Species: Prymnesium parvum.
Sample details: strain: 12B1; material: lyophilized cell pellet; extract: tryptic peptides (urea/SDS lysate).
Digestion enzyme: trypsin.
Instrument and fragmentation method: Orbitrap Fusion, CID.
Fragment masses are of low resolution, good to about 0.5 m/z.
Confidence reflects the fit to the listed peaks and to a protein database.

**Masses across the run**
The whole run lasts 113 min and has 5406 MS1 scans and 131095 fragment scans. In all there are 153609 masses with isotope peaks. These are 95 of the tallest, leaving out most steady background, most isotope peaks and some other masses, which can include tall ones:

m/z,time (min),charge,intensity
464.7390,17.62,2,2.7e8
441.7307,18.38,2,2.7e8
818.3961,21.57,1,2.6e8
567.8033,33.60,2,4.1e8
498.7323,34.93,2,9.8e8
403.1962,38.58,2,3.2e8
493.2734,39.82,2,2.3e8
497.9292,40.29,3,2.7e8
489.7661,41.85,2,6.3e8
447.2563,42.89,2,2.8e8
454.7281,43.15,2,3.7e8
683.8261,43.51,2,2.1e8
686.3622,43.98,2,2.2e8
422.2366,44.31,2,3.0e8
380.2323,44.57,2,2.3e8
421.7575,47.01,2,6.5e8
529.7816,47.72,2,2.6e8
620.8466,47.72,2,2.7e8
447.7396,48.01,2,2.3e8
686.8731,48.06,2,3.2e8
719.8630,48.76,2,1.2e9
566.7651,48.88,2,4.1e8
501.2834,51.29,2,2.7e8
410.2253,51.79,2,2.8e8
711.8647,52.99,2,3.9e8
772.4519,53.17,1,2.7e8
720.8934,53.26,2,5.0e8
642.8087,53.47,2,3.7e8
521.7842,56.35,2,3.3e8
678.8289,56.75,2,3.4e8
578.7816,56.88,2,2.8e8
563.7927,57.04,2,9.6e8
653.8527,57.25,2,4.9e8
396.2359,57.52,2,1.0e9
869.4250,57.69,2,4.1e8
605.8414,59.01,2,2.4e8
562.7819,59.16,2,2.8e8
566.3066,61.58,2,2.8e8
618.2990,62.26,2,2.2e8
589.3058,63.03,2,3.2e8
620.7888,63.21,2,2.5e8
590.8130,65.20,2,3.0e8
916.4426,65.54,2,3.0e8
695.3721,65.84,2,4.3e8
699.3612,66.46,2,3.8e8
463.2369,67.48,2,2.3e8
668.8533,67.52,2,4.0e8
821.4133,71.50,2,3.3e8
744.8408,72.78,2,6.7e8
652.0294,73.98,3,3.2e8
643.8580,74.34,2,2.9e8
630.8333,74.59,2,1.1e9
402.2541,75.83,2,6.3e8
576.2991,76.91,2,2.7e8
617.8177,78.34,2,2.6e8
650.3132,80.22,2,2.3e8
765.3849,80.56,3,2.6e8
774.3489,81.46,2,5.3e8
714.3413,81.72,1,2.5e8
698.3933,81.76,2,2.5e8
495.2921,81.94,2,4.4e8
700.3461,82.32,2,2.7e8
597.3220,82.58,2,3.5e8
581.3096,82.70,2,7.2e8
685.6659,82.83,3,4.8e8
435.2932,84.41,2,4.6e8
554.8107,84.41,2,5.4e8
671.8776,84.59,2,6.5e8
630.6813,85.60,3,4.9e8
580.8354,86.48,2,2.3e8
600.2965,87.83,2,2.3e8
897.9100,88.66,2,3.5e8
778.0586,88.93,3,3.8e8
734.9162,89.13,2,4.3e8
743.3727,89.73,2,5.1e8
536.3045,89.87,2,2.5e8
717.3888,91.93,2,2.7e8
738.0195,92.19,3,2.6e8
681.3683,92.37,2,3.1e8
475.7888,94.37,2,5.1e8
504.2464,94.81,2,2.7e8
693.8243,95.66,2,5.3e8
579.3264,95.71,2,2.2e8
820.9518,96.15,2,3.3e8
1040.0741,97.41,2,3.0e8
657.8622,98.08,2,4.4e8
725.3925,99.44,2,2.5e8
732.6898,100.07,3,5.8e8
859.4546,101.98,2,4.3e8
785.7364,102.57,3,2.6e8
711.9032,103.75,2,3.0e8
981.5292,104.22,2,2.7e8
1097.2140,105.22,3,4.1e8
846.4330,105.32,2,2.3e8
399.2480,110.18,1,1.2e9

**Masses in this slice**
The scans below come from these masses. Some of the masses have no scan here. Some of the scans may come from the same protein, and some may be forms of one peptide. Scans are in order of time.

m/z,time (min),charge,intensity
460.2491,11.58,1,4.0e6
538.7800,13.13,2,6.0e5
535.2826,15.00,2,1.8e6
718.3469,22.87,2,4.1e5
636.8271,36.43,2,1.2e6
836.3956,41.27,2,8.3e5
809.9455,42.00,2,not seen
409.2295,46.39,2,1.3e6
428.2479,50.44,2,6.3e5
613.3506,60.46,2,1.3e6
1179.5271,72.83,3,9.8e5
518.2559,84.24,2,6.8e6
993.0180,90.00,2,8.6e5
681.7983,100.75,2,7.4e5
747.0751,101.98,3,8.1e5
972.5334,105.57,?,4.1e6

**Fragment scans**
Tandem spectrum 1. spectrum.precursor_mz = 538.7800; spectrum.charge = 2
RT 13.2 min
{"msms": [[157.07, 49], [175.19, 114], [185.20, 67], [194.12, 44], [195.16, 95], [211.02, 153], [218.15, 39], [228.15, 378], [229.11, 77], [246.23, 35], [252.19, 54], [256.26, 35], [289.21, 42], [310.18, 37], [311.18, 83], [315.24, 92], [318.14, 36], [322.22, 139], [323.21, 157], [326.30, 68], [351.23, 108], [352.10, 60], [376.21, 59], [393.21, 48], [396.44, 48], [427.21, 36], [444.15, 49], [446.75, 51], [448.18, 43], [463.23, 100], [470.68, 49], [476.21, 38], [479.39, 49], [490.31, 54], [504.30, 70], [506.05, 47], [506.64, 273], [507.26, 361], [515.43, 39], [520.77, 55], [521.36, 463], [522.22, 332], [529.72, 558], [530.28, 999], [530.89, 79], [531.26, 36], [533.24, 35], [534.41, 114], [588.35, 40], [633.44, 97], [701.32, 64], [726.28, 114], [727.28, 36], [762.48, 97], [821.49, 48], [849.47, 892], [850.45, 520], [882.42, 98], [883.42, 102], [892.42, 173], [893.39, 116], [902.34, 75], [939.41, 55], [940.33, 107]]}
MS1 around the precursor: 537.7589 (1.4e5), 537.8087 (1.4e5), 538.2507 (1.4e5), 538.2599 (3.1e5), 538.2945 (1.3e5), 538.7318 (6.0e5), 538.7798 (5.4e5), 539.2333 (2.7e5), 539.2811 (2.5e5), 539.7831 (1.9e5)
Fragment ions: 211.02 (b2-17) | 218.15 (y2) | 228.15 (b2) | 289.21 (y3) | 315.24 (b3) | 376.21 (y4) | 427.21 (b4-17) | 444.15 (b4) | 463.23 (y5) | 529.72 (precursor-18^2) | 534.41 (y6) | 633.44 (y7) | 701.32 (b7) | 762.48 (y8) | 849.47 (y9) | 850.45 (y9 iso1)
Putative peptide: VQSEVASSAAK
Probability correct: 99%
Next best: none
Source protein: Vesicle transport protein (AB1Y20_018199, A0AB34JNL4)

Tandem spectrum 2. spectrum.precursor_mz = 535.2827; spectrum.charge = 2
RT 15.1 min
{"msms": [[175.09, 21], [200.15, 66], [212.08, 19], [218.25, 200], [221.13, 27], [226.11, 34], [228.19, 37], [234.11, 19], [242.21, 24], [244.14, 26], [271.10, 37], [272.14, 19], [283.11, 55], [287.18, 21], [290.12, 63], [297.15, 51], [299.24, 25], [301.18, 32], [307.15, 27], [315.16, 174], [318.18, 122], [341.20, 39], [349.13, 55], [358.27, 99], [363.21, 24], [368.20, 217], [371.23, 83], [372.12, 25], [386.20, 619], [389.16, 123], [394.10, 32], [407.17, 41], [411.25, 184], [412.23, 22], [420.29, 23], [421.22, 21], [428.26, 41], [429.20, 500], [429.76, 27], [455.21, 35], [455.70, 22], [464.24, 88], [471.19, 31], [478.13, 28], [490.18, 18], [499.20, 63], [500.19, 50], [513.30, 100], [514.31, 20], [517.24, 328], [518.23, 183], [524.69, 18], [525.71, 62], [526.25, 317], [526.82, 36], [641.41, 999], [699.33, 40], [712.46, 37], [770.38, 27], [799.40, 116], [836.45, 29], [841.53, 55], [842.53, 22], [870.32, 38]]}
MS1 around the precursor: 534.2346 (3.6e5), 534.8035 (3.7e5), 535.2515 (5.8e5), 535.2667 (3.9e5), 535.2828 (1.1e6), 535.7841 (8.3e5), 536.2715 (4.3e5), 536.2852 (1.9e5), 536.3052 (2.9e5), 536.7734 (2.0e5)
Fragment ions: 234.11 (y2) | 271.10 (b3) | 315.16 (y3-18) | 341.20 (b4-17) | 358.27 (b4) | 411.25 (b5-18) | 429.20 (b5) | 464.24 (y9^2) | 641.41 (y6) | 712.46 (y7) | 799.40 (y8) | 836.45 (b9)
Putative peptide: AAQSAPPNVSK
Probability correct: 99%
Next best: none
Source protein: EF-hand domain-containing protein (AB1Y20_017357, A0AB34JK93)

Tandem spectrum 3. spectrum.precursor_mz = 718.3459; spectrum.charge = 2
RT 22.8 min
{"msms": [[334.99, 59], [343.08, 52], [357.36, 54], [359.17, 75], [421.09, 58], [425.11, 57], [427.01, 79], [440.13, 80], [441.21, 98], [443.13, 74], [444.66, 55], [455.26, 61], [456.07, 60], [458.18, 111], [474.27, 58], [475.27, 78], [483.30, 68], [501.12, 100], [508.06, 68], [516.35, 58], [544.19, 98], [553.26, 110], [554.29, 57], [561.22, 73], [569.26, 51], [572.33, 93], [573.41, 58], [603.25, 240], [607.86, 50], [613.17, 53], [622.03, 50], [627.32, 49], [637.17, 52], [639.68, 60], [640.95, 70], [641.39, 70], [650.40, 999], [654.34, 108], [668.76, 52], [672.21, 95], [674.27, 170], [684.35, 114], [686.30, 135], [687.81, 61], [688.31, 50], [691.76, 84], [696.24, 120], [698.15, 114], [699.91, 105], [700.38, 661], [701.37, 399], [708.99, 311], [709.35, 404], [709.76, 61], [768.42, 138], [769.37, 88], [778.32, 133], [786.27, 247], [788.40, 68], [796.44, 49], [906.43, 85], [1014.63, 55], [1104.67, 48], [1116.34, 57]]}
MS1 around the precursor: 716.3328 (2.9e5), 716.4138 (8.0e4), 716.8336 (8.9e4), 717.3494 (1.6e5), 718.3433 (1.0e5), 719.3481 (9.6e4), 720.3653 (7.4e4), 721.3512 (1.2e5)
Fragment ions: 359.17 (y3) | 553.26 (y5) | 569.26 (b7-18) | 650.40 (y6) | 654.34 (y15^2) | 698.15 (b9-17) | 709.35 (precursor-18^2) | 778.32 (y8) | 786.27 (b10) | 906.43 (y10)
Putative peptide: QSAGGEGAGAPPPSPR
Probability correct: 99%
Next best: none
Source protein: CRAL-TRIO domain-containing protein (AB1Y20_014233, A0AB34IG82)

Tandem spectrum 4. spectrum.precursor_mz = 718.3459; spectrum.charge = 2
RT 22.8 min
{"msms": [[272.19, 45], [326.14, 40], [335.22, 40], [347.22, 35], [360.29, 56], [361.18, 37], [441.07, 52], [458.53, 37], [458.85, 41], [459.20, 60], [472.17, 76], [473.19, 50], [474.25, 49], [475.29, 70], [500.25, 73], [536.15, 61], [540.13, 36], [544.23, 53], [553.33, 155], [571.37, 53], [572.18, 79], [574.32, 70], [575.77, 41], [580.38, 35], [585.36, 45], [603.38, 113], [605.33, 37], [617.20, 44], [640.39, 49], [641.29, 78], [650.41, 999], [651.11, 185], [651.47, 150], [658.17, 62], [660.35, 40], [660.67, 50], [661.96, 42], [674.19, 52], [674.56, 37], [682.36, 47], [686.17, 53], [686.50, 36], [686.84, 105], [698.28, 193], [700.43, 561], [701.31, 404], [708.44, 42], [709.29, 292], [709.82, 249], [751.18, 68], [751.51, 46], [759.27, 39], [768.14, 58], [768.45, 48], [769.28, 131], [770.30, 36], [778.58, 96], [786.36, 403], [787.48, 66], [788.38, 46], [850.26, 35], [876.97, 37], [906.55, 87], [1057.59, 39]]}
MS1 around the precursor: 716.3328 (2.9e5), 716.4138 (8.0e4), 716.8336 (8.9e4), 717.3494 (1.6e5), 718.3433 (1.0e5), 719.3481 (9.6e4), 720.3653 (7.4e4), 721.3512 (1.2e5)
Same precursor as scan 3 and at about the same time. Shared peaks include that scan's b10, y5, y6, y8 and y10.
Fragment ions: 272.19 (y2) | 326.14 (b4-18) | 553.33 (y5) | 640.39 (b8-18) | 641.29 (b8-17) | 650.41 (y6) | 698.28 (b9-17) | 709.29 (precursor-18^2) | 768.45 (b10-18) | 769.28 (b10-17) | 770.30 (b10-17 iso1) | 778.58 (y8) | 786.36 (b10) | 787.48 (b10 iso1) | 906.55 (y10)
Putative peptide: QSAGGEGAGAPPPSPR
Probability correct: 90%
Next best: none
Source protein: CRAL-TRIO domain-containing protein (AB1Y20_014233, A0AB34IG82)

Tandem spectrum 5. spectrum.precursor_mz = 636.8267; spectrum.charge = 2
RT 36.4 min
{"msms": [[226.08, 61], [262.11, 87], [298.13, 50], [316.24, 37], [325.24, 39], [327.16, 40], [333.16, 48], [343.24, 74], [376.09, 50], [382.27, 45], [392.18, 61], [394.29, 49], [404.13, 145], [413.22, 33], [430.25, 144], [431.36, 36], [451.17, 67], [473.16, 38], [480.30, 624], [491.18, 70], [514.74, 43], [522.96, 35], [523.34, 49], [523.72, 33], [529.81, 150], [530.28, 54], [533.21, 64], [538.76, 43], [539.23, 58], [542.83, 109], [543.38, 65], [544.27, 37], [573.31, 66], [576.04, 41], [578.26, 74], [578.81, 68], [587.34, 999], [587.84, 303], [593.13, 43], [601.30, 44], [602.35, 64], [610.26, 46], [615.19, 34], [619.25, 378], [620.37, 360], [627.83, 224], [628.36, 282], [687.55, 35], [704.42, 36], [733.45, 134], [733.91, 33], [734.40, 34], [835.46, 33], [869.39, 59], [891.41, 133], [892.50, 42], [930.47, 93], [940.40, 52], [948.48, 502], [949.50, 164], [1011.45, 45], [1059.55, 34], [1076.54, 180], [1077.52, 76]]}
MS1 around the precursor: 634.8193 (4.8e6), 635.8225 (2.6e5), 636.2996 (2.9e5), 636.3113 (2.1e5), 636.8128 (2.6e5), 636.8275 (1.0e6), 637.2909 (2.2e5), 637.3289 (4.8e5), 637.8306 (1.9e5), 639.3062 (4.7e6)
Fragment ions: 262.11 (y2) | 316.24 (y3-17) | 325.24 (b3) | 333.16 (y3) | 382.27 (b4) | 404.13 (y4) | 523.34 (b6-17) | 529.81 (y11-18^2) | 533.21 (y5) | 538.76 (y11^2) | 587.34 (y12^2) | 602.35 (y6-18) | 627.83 (precursor-18^2) | 733.45 (y7) | 869.39 (b9) | 891.41 (y9) | 892.50 (y9 iso1) | 930.47 (y10-18) | 940.40 (b10) | 948.48 (y10) | 949.50 (y10 iso1) | 1011.45 (b11) | 1059.55 (y11-17) | 1076.54 (y11) | 1077.52 (y11 iso1)
Putative peptide: VPQGGTLSEAASR
Probability correct: 99%
Next best: none
Source protein: MIR domain-containing protein (AB1Y20_006454, A0AB34IY65)

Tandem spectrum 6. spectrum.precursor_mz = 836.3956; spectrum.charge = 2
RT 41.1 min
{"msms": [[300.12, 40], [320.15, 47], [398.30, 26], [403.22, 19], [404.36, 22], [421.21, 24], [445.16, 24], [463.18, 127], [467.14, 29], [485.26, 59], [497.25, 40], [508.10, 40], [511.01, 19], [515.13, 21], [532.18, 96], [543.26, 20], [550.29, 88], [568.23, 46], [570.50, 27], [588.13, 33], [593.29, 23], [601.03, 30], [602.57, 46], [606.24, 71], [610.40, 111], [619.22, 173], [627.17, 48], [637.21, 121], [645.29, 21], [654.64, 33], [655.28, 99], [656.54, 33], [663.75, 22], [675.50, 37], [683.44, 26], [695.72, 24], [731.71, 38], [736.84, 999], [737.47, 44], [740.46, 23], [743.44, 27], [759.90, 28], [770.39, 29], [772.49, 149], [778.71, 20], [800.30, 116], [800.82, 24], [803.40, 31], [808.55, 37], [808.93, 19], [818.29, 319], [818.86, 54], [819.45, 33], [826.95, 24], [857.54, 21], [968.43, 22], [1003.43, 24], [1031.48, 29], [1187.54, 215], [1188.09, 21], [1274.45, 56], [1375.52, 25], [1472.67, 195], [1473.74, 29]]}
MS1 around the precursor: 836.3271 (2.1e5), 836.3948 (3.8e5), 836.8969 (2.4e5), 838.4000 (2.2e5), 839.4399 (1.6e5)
Fragment ions: 300.12 (y3-17) | 398.30 (b4) | 404.36 (y4) | 467.14 (b5-18) | 485.26 (b5) | 675.50 (y7) | 736.84 (y16^2) | 740.46 (b8) | 800.82 (y17^2) | 803.40 (y9) | 1003.43 (y11) | 1187.54 (y13) | 1274.45 (y14) | 1375.52 (y15) | 1472.67 (y16) | 1473.74 (y16 iso1)
Putative peptide: AQPTSPSAEGAAAESAAR
Probability correct: 99%
Next best: none
Source protein: MIR domain-containing protein (AB1Y20_006454, A0AB34IY65)

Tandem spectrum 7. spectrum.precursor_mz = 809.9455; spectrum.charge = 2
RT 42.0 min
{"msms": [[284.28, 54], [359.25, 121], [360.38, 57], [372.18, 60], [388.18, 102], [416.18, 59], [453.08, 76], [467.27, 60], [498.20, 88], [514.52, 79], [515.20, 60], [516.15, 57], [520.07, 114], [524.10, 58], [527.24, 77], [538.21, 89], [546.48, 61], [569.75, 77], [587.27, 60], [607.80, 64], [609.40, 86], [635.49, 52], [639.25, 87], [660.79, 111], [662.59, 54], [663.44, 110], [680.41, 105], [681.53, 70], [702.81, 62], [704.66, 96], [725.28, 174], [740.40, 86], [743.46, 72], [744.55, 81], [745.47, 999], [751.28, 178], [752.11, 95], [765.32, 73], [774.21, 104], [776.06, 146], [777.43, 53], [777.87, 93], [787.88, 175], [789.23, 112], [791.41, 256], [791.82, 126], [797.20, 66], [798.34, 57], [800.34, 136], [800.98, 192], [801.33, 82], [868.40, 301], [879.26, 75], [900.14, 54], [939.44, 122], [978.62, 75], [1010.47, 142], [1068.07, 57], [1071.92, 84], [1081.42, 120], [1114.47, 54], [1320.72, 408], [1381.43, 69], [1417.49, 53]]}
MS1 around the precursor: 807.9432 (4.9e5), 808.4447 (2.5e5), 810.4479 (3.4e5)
Fragment ions: 359.25 (y3) | 467.27 (b5) | 538.21 (b6) | 587.27 (y5) | 609.40 (b7) | 660.79 (y14^2) | 663.44 (b8-17) | 680.41 (b8) | 725.28 (y15^2) | 751.28 (b9) | 752.11 (b9 iso1) | 800.98 (precursor-18^2) | 868.40 (y8) | 939.44 (y9) | 1010.47 (y10) | 1081.42 (y11) | 1320.72 (y14)
Putative peptide: VAKPAAAAAPSPLDSPR
Probability correct: 99%
Next best: none
Source protein: Acyltransferase 3 domain-containing protein (AB1Y20_014462, A0AB34IGD9)

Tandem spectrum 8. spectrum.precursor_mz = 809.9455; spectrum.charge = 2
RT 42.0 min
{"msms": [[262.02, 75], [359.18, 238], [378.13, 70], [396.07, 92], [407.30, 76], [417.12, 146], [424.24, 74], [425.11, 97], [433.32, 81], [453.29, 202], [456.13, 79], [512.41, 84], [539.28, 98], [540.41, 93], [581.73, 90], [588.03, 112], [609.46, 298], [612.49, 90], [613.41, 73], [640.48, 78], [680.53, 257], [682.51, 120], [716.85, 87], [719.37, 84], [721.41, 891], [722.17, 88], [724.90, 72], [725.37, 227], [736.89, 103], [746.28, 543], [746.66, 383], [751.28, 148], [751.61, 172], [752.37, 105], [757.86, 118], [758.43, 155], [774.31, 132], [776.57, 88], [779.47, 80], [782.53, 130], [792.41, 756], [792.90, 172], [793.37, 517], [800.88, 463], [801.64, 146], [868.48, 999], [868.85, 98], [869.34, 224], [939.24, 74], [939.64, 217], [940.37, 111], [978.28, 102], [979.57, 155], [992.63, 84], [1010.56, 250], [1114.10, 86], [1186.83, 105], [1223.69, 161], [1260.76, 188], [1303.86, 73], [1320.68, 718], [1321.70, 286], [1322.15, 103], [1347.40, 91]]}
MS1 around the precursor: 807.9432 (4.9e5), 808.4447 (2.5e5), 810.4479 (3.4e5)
Same precursor as scan 7 and at about the same time. The peaks in common include scan 7's b7, b8, y3, y8, y9, y10, y14 and y15^2.
Fragment ions: 359.18 (y3) | 378.13 (b4-18) | 396.07 (b4) | 456.13 (y4-18) | 609.46 (b7) | 612.49 (y13^2) | 680.53 (b8) | 724.90 (y15^2) | 751.61 (b9 or y16-18^2) | 800.88 (precursor-18^2) | 868.48 (y8) | 939.64 (y9) | 992.63 (y10-18) | 1010.56 (y10) | 1223.69 (y13) | 1260.76 (b14) | 1303.86 (y14-17) | 1320.68 (y14) | 1321.70 (y14 iso1)
Putative peptide: VAKPAAAAAPSPLDSPR
Probability correct: 99%
Next best: none
Source protein: Acyltransferase 3 domain-containing protein (AB1Y20_014462, A0AB34IGD9)

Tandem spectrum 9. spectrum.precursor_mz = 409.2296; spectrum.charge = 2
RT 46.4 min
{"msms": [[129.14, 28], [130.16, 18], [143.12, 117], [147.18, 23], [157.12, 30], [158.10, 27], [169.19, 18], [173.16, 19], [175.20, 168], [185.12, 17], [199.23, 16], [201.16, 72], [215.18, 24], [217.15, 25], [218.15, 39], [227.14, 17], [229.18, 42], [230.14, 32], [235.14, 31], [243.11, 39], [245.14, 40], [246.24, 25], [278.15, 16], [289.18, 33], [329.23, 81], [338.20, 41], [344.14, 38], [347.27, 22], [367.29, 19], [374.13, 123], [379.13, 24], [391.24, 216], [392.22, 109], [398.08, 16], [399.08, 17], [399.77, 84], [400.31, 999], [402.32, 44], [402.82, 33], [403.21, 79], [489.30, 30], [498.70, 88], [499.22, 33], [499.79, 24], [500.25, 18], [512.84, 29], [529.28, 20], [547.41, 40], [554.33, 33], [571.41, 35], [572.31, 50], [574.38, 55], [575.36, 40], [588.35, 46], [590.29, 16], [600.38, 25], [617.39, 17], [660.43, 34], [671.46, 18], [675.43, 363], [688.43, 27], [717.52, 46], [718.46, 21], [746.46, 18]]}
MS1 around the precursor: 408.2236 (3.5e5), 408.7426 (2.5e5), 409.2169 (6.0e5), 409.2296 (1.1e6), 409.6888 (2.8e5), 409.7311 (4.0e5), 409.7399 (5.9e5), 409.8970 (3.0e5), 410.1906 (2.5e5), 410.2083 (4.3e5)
Fragment ions: 129.14 (y1-18) | 143.12 (b2) | 147.18 (y1) | 201.16 (y2-17) | 218.15 (y2) | 289.18 (y3) | 329.23 (y6-18^2) | 338.20 (y6^2) | 374.13 (y7^2) | 400.31 (precursor-18^2) | 402.32 (y4) | 529.28 (b5) | 571.41 (y5-17) | 572.31 (a6) | 588.35 (y5) | 600.38 (b6) | 675.43 (y6)
Putative peptide: AASWLAAK
Probability correct: 99%
Next best: none
Source protein: CRAL-TRIO domain-containing protein (AB1Y20_014233, A0AB34IG82)

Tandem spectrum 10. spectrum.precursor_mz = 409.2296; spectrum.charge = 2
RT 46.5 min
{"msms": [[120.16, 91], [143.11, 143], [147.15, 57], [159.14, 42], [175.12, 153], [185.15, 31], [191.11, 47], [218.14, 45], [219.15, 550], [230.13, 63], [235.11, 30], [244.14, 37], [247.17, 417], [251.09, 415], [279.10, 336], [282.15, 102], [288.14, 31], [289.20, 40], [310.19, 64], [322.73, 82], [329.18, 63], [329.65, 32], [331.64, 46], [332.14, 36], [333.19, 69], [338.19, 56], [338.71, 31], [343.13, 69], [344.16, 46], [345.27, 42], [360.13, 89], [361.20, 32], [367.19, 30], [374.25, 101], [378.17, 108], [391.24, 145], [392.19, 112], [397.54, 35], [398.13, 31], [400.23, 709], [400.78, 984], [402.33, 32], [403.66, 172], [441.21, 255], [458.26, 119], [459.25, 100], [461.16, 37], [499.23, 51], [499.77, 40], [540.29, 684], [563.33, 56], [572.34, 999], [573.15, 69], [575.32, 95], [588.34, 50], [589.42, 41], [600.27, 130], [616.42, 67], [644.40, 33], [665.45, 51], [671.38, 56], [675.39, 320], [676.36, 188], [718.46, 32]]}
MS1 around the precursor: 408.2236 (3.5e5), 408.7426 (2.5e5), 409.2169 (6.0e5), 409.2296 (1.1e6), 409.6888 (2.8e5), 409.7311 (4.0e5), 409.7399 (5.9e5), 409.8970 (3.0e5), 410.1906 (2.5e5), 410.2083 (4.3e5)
The same precursor as scan 9 and at about the same time. The peaks in common include scan 9's b2, b6, y1, y2, y3, y4, y5 and y6.
Fragment ions: 143.11 (b2) | 147.15 (y1) | 159.14 (W immonium) | 218.14 (y2) | 230.13 (b3) | 289.20 (y3) | 398.13 (b4-18) | 400.23 (precursor-18^2) | 402.33 (y4) | 588.34 (y5) | 600.27 (b6) | 671.38 (b7) | 675.39 (y6)
Putative peptide: AASWLAAK
Probability correct: 99%
Next best: none
Source protein: CRAL-TRIO domain-containing protein (AB1Y20_014233, A0AB34IG82)

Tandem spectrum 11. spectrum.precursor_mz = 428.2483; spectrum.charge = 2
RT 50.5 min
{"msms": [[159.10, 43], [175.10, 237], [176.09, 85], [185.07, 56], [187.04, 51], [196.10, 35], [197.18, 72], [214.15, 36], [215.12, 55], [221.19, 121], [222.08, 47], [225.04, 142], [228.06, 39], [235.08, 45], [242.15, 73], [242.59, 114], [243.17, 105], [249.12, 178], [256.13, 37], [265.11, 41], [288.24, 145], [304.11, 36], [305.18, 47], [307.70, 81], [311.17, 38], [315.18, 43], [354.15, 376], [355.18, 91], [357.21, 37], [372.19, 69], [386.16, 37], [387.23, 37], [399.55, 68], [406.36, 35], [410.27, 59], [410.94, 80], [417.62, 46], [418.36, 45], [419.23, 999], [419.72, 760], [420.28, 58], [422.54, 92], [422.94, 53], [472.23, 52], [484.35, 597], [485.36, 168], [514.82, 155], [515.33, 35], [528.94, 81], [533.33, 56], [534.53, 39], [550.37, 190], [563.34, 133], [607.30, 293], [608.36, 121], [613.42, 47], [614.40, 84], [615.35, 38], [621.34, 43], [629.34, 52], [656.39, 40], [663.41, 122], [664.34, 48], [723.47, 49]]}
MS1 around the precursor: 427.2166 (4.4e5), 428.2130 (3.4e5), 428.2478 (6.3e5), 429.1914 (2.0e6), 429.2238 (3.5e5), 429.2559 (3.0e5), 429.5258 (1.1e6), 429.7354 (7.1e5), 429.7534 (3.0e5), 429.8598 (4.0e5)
Fragment ions: 175.10 (y1) | 215.12 (a2) | 225.04 (b2-18) | 242.59 (y4^2) | 243.17 (b2) | 288.24 (y2) | 354.15 (b3-18) | 355.18 (b3-18 iso1) | 372.19 (b3) | 387.23 (y3) | 419.23 (precursor-18^2) | 484.35 (y4) | 485.36 (y4 iso1) | 550.37 (b5-18) | 613.42 (y5) | 663.41 (b6-18) | 664.34 (b6-18 iso1)
Putative peptide: ELEPVLR
Probability correct: 85%
Next best: none
Source protein: Guanylate cyclase domain-containing protein (AB1Y20_020394, A0AB34JTH9)

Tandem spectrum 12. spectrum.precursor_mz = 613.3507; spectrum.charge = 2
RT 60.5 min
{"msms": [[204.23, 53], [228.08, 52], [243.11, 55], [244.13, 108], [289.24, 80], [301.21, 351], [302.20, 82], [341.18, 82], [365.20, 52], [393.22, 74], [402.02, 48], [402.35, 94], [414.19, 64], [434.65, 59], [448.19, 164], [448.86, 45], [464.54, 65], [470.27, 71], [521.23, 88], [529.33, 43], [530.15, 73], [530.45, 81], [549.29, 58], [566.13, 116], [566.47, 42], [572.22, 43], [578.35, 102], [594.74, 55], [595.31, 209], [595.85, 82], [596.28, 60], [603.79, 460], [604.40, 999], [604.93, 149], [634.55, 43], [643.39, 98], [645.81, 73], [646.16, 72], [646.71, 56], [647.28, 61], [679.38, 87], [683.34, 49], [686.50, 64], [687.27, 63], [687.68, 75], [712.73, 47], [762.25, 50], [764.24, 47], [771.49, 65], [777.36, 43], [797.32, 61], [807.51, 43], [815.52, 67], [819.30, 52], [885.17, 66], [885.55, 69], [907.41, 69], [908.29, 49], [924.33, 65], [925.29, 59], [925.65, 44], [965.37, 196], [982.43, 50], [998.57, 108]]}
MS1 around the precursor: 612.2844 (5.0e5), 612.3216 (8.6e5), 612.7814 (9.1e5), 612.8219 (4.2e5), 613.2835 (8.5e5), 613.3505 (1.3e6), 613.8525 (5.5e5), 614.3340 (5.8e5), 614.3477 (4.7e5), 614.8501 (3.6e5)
Fragment ions: 228.08 (b2) | 289.24 (y2) | 341.18 (b3) | 402.35 (y3) | 530.45 (y4) | 604.40 (precursor-18^2) | 643.39 (y5) | 679.38 (b6-17) | 771.49 (y6) | 807.51 (b7-17) | 885.55 (y7) | 998.57 (y8)
Putative peptide: QVINQLQLNR
Probability correct: 99%
Next best: none
Source protein: MIR domain-containing protein (AB1Y20_006454, A0AB34IY65)

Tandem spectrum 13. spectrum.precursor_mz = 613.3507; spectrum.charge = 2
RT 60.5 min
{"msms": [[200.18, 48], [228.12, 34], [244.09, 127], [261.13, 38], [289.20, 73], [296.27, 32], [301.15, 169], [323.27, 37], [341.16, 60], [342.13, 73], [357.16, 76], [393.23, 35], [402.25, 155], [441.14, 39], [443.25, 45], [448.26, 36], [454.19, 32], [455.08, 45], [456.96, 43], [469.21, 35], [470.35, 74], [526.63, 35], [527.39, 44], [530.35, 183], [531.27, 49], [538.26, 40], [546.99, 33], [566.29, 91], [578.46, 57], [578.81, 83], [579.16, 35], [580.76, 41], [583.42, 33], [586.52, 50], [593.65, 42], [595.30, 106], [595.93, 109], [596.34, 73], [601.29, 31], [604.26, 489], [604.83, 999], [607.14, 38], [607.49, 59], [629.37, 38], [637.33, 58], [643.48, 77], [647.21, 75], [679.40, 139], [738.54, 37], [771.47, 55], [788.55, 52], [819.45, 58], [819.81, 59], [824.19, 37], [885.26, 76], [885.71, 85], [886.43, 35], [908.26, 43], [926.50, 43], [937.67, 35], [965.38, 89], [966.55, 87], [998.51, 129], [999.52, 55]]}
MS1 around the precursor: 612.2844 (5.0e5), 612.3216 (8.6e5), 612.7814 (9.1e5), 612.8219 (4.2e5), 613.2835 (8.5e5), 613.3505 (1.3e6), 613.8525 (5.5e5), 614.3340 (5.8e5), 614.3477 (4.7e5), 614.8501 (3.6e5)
The same precursor as scan 12 and at about the same time. Recurring here: that scan's b3, y2, y3, y4, y5, y6, y7 and y8.
Fragment ions: 200.18 (a2) | 228.12 (b2) | 289.20 (y2) | 323.27 (b3-18) | 341.16 (b3) | 402.25 (y3) | 530.35 (y4) | 531.27 (y4 iso1) | 566.29 (b5-17) | 583.42 (b5) | 604.83 (precursor-18^2) | 643.48 (y5) | 679.40 (b6-17) | 771.47 (y6) | 885.71 (y7) | 937.67 (b8) | 998.51 (y8) | 999.52 (y8 iso1)
Putative peptide: QVINQLQLNR
Probability correct: 99%
Next best: none
Source protein: MIR domain-containing protein (AB1Y20_006454, A0AB34IY65)

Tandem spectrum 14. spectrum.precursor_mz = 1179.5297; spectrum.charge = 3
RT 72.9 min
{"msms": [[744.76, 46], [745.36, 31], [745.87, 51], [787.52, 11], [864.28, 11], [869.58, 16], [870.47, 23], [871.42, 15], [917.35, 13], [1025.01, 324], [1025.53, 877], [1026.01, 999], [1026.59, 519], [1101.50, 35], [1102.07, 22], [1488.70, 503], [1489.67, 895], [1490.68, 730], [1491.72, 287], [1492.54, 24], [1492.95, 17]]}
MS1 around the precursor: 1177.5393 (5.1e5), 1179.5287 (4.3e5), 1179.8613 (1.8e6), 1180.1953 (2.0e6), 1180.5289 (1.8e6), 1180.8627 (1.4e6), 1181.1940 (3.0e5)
Fragment ions: no ion series assigned
Putative peptide: none found

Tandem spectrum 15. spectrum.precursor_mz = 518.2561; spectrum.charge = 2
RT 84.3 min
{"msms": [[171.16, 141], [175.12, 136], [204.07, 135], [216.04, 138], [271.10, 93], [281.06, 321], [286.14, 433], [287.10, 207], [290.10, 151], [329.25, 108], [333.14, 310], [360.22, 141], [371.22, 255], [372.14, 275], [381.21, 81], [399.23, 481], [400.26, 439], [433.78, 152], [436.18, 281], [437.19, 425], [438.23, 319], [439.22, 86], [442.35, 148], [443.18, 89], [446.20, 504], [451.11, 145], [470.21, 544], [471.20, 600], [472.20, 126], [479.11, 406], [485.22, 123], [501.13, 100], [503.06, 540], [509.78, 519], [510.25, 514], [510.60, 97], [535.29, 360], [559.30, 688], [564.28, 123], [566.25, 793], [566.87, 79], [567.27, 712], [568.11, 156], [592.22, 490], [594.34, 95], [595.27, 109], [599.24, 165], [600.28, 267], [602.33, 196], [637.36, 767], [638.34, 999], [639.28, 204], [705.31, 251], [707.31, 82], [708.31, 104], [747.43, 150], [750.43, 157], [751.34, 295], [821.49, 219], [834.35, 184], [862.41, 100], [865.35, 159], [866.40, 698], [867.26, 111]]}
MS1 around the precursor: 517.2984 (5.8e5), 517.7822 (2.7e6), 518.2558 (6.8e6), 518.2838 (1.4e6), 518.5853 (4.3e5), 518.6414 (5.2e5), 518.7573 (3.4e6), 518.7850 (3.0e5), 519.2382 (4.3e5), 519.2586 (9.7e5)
Fragment ions: 171.16 (b2) | 175.12 (y1) | 286.14 (b3) | 290.10 (y2) | 371.22 (a4) | 381.21 (b4-18) | 399.23 (b4) | 437.19 (y3) | 470.21 (b5) | 566.25 (y4) | 599.24 (b6) | 637.36 (y5) | 750.43 (y6) | 865.35 (y7)
Putative peptide: GLDLAEFDR
Probability correct: 99%
Next best: none
Source protein: EF-hand domain-containing protein (AB1Y20_017357, A0AB34JK93)

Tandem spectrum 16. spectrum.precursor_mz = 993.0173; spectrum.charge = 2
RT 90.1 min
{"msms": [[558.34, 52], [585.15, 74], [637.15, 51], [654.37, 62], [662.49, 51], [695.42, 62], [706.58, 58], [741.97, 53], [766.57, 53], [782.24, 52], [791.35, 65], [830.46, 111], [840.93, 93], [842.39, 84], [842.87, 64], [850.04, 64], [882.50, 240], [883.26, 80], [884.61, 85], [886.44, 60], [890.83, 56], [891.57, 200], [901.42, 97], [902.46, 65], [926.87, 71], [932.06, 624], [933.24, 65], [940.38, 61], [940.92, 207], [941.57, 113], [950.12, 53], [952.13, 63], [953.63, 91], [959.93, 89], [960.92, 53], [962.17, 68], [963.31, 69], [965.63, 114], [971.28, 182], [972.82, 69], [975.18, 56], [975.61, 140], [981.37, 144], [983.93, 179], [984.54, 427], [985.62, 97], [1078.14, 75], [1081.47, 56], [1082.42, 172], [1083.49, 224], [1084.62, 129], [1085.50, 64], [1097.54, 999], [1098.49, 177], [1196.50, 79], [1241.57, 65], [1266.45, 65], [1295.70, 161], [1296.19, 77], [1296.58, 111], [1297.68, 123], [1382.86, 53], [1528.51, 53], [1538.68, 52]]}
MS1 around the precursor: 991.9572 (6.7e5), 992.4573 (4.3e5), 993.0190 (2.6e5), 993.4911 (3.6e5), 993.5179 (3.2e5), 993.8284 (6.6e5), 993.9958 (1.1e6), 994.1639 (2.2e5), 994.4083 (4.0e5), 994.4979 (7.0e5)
Fragment ions: 585.15 (b6-18) | 830.46 (y7) | 882.50 (b9-18) | 983.93 (precursor-18^2) | 984.54 (y9) | 985.62 (y9 iso1) | 1295.70 (y12) | 1382.86 (y13)
Putative peptide: ASITETSPLTPGMQLPVSR
Probability correct: 90%
Next best: none
Source protein: Guanylate cyclase domain-containing protein (AB1Y20_020394, A0AB34JTH9)

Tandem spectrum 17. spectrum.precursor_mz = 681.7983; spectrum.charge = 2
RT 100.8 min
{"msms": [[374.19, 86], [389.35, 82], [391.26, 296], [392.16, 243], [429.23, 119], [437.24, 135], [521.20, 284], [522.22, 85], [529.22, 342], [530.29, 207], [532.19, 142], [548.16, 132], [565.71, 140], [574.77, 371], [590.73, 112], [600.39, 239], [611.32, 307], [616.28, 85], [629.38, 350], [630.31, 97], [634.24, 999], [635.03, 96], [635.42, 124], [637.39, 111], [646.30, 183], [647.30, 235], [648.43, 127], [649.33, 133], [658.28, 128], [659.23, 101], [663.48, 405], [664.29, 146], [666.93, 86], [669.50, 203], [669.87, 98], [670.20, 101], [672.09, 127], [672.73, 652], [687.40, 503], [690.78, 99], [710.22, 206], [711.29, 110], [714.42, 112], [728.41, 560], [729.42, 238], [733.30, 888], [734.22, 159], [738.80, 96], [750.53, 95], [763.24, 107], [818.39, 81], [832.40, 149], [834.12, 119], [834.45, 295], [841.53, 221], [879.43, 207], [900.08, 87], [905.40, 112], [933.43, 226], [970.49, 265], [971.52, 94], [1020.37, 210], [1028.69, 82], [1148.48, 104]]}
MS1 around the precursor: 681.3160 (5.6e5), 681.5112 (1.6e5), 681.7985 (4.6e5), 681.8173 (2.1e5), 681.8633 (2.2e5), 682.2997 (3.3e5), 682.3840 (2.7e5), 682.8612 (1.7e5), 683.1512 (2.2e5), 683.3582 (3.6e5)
Fragment ions: 437.24 (y3) | 529.22 (b5) | 574.77 (y9^2) | 600.39 (y4) | 658.28 (b6-18) | 672.73 (precursor-18^2) | 687.40 (y5) | 763.24 (b7) | 834.45 (y6) | 905.40 (y7) | 1020.37 (y8) | 1148.48 (y9)
Putative peptide: DVQDAFSYFDR
Probability correct: 99%
Next best: none
Source protein: EF-hand domain-containing protein (AB1Y20_017357, A0AB34JK93)

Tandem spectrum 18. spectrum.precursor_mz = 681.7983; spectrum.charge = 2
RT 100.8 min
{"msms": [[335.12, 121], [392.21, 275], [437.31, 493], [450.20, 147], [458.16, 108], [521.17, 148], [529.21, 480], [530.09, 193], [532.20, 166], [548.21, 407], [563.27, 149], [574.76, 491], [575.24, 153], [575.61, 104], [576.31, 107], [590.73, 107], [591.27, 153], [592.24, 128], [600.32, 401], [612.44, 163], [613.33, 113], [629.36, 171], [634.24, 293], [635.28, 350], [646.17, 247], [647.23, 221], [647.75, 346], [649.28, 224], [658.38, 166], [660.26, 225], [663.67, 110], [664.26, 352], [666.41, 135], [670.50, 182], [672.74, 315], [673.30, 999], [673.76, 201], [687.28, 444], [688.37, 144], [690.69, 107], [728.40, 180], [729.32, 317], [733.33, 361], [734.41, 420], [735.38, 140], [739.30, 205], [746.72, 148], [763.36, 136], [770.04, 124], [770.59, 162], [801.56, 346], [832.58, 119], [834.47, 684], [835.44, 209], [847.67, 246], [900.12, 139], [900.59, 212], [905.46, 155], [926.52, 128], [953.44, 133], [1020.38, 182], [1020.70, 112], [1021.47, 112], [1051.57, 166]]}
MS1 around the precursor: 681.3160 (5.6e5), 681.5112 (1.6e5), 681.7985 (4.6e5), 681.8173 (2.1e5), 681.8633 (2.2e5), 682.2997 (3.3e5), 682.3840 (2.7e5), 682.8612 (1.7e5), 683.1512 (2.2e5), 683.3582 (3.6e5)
The same precursor as scan 17 and at about the same time. Recurring here: scan 17's b7, y3, y4, y5, y6, y7, y8 and y9^2.
Fragment ions: 437.31 (y3) | 458.16 (b4) | 529.21 (b5) | 530.09 (b5 iso1) | 574.76 (y9^2) | 600.32 (y4) | 658.38 (b6-18) | 672.74 (precursor-18^2) | 687.28 (y5) | 688.37 (y5 iso1) | 763.36 (b7) | 834.47 (y6) | 835.44 (y6 iso1) | 905.46 (y7) | 926.52 (b8) | 1020.38 (y8)
Putative peptide: DVQDAFSYFDR
Probability correct: 99%
Next best: none
Source protein: EF-hand domain-containing protein (AB1Y20_017357, A0AB34JK93)

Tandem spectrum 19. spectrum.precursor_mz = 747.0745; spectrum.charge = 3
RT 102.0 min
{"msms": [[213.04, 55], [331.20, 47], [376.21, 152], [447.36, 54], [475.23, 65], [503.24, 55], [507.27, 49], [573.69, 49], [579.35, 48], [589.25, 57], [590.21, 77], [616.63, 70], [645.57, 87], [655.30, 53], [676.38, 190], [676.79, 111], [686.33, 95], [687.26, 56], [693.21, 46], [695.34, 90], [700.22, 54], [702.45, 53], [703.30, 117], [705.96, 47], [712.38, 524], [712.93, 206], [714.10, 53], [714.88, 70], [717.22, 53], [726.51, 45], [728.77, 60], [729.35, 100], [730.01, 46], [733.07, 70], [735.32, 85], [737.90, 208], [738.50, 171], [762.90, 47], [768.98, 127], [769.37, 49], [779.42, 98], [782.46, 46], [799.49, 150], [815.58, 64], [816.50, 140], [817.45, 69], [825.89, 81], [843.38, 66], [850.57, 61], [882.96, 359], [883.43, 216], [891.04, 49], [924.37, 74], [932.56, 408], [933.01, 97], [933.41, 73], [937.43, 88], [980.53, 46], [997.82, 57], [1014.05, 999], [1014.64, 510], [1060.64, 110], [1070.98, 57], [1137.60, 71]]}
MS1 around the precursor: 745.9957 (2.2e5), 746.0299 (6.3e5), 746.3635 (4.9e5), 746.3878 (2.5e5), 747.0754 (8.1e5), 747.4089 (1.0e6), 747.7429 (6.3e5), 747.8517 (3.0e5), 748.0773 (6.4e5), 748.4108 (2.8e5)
Fragment ions: 213.04 (b2) | 376.21 (b3) | 475.23 (b4) | 503.24 (y4) | 589.25 (b5) | 590.21 (b10^2) | 676.38 (y17^3) | 686.33 (b6-17 or b12-18^2) | 695.34 (b12^2) | 703.30 (b6) | 712.38 (y12^2) | 768.98 (y13^2) | 779.42 (y6) | 799.49 (b7-17) | 816.50 (b7) | 817.45 (b7 iso1) | 825.89 (y14^2) | 850.57 (y7) | 882.96 (y15^2) | 932.56 (y16^2) | 1014.05 (y17^2) | 1060.64 (y9)
Putative peptide: VLYVNNIPHEPLAYLQTVR
Probability correct: 99%
Next best: none
Source protein: MIR domain-containing protein (AB1Y20_006454, A0AB34IY65)

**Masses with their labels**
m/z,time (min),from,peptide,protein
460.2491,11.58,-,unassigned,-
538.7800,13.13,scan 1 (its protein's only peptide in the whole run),VQSEVASSAAK,Vesicle transport protein (A0AB34JNL4) (rests on one peptide)
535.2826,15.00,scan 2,AAQSAPPNVSK,EF-hand domain-containing protein (A0AB34JK93)
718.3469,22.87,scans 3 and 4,QSAGGEGAGAPPPSPR,CRAL-TRIO domain-containing protein (A0AB34IG82)
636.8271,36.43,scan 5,VPQGGTLSEAASR,MIR domain-containing protein (A0AB34IY65)
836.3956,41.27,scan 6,AQPTSPSAEGAAAESAAR,MIR domain-containing protein (A0AB34IY65)
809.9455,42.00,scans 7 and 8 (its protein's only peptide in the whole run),VAKPAAAAAPSPLDSPR,Acyltransferase 3 domain-containing protein (A0AB34IGD9) (rests on one peptide)
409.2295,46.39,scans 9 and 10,AASWLAAK,CRAL-TRIO domain-containing protein (A0AB34IG82)
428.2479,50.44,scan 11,ELEPVLR,Guanylate cyclase domain-containing protein (A0AB34JTH9)
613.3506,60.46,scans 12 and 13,QVINQLQLNR,MIR domain-containing protein (A0AB34IY65)
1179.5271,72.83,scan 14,unassigned,-
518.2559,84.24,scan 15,GLDLAEFDR,EF-hand domain-containing protein (A0AB34JK93)
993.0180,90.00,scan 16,ASITETSPLTPGMQLPVSR,Guanylate cyclase domain-containing protein (A0AB34JTH9)
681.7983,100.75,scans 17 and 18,DVQDAFSYFDR,EF-hand domain-containing protein (A0AB34JK93)
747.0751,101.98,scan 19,VLYVNNIPHEPLAYLQTVR,MIR domain-containing protein (A0AB34IY65)
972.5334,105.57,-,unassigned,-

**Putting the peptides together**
- Scans 2, 15, 17 and 18: 3 peptides of EF-hand domain-containing protein (AB1Y20_017357, A0AB34JK93). These scans cover residues 7-17, 58-66 and 76-86 of its 1147 residues.
- Scans 3, 4, 9 and 10: 2 peptides of CRAL-TRIO domain-containing protein (AB1Y20_014233, A0AB34IG82). These scans cover residues 344-359 and 379-386 of its 683 residues.
- Scans 5, 6, 12, 13 and 19: 4 peptides of MIR domain-containing protein (AB1Y20_006454, A0AB34IY65). These scans cover residues 289-306, 754-772 and 1726-1748 of its 2685 residues.
- Scans 11 and 16: 2 peptides of Guanylate cyclase domain-containing protein (AB1Y20_020394, A0AB34JTH9). These scans cover residues 347-353 and 734-752 of its 1276 residues.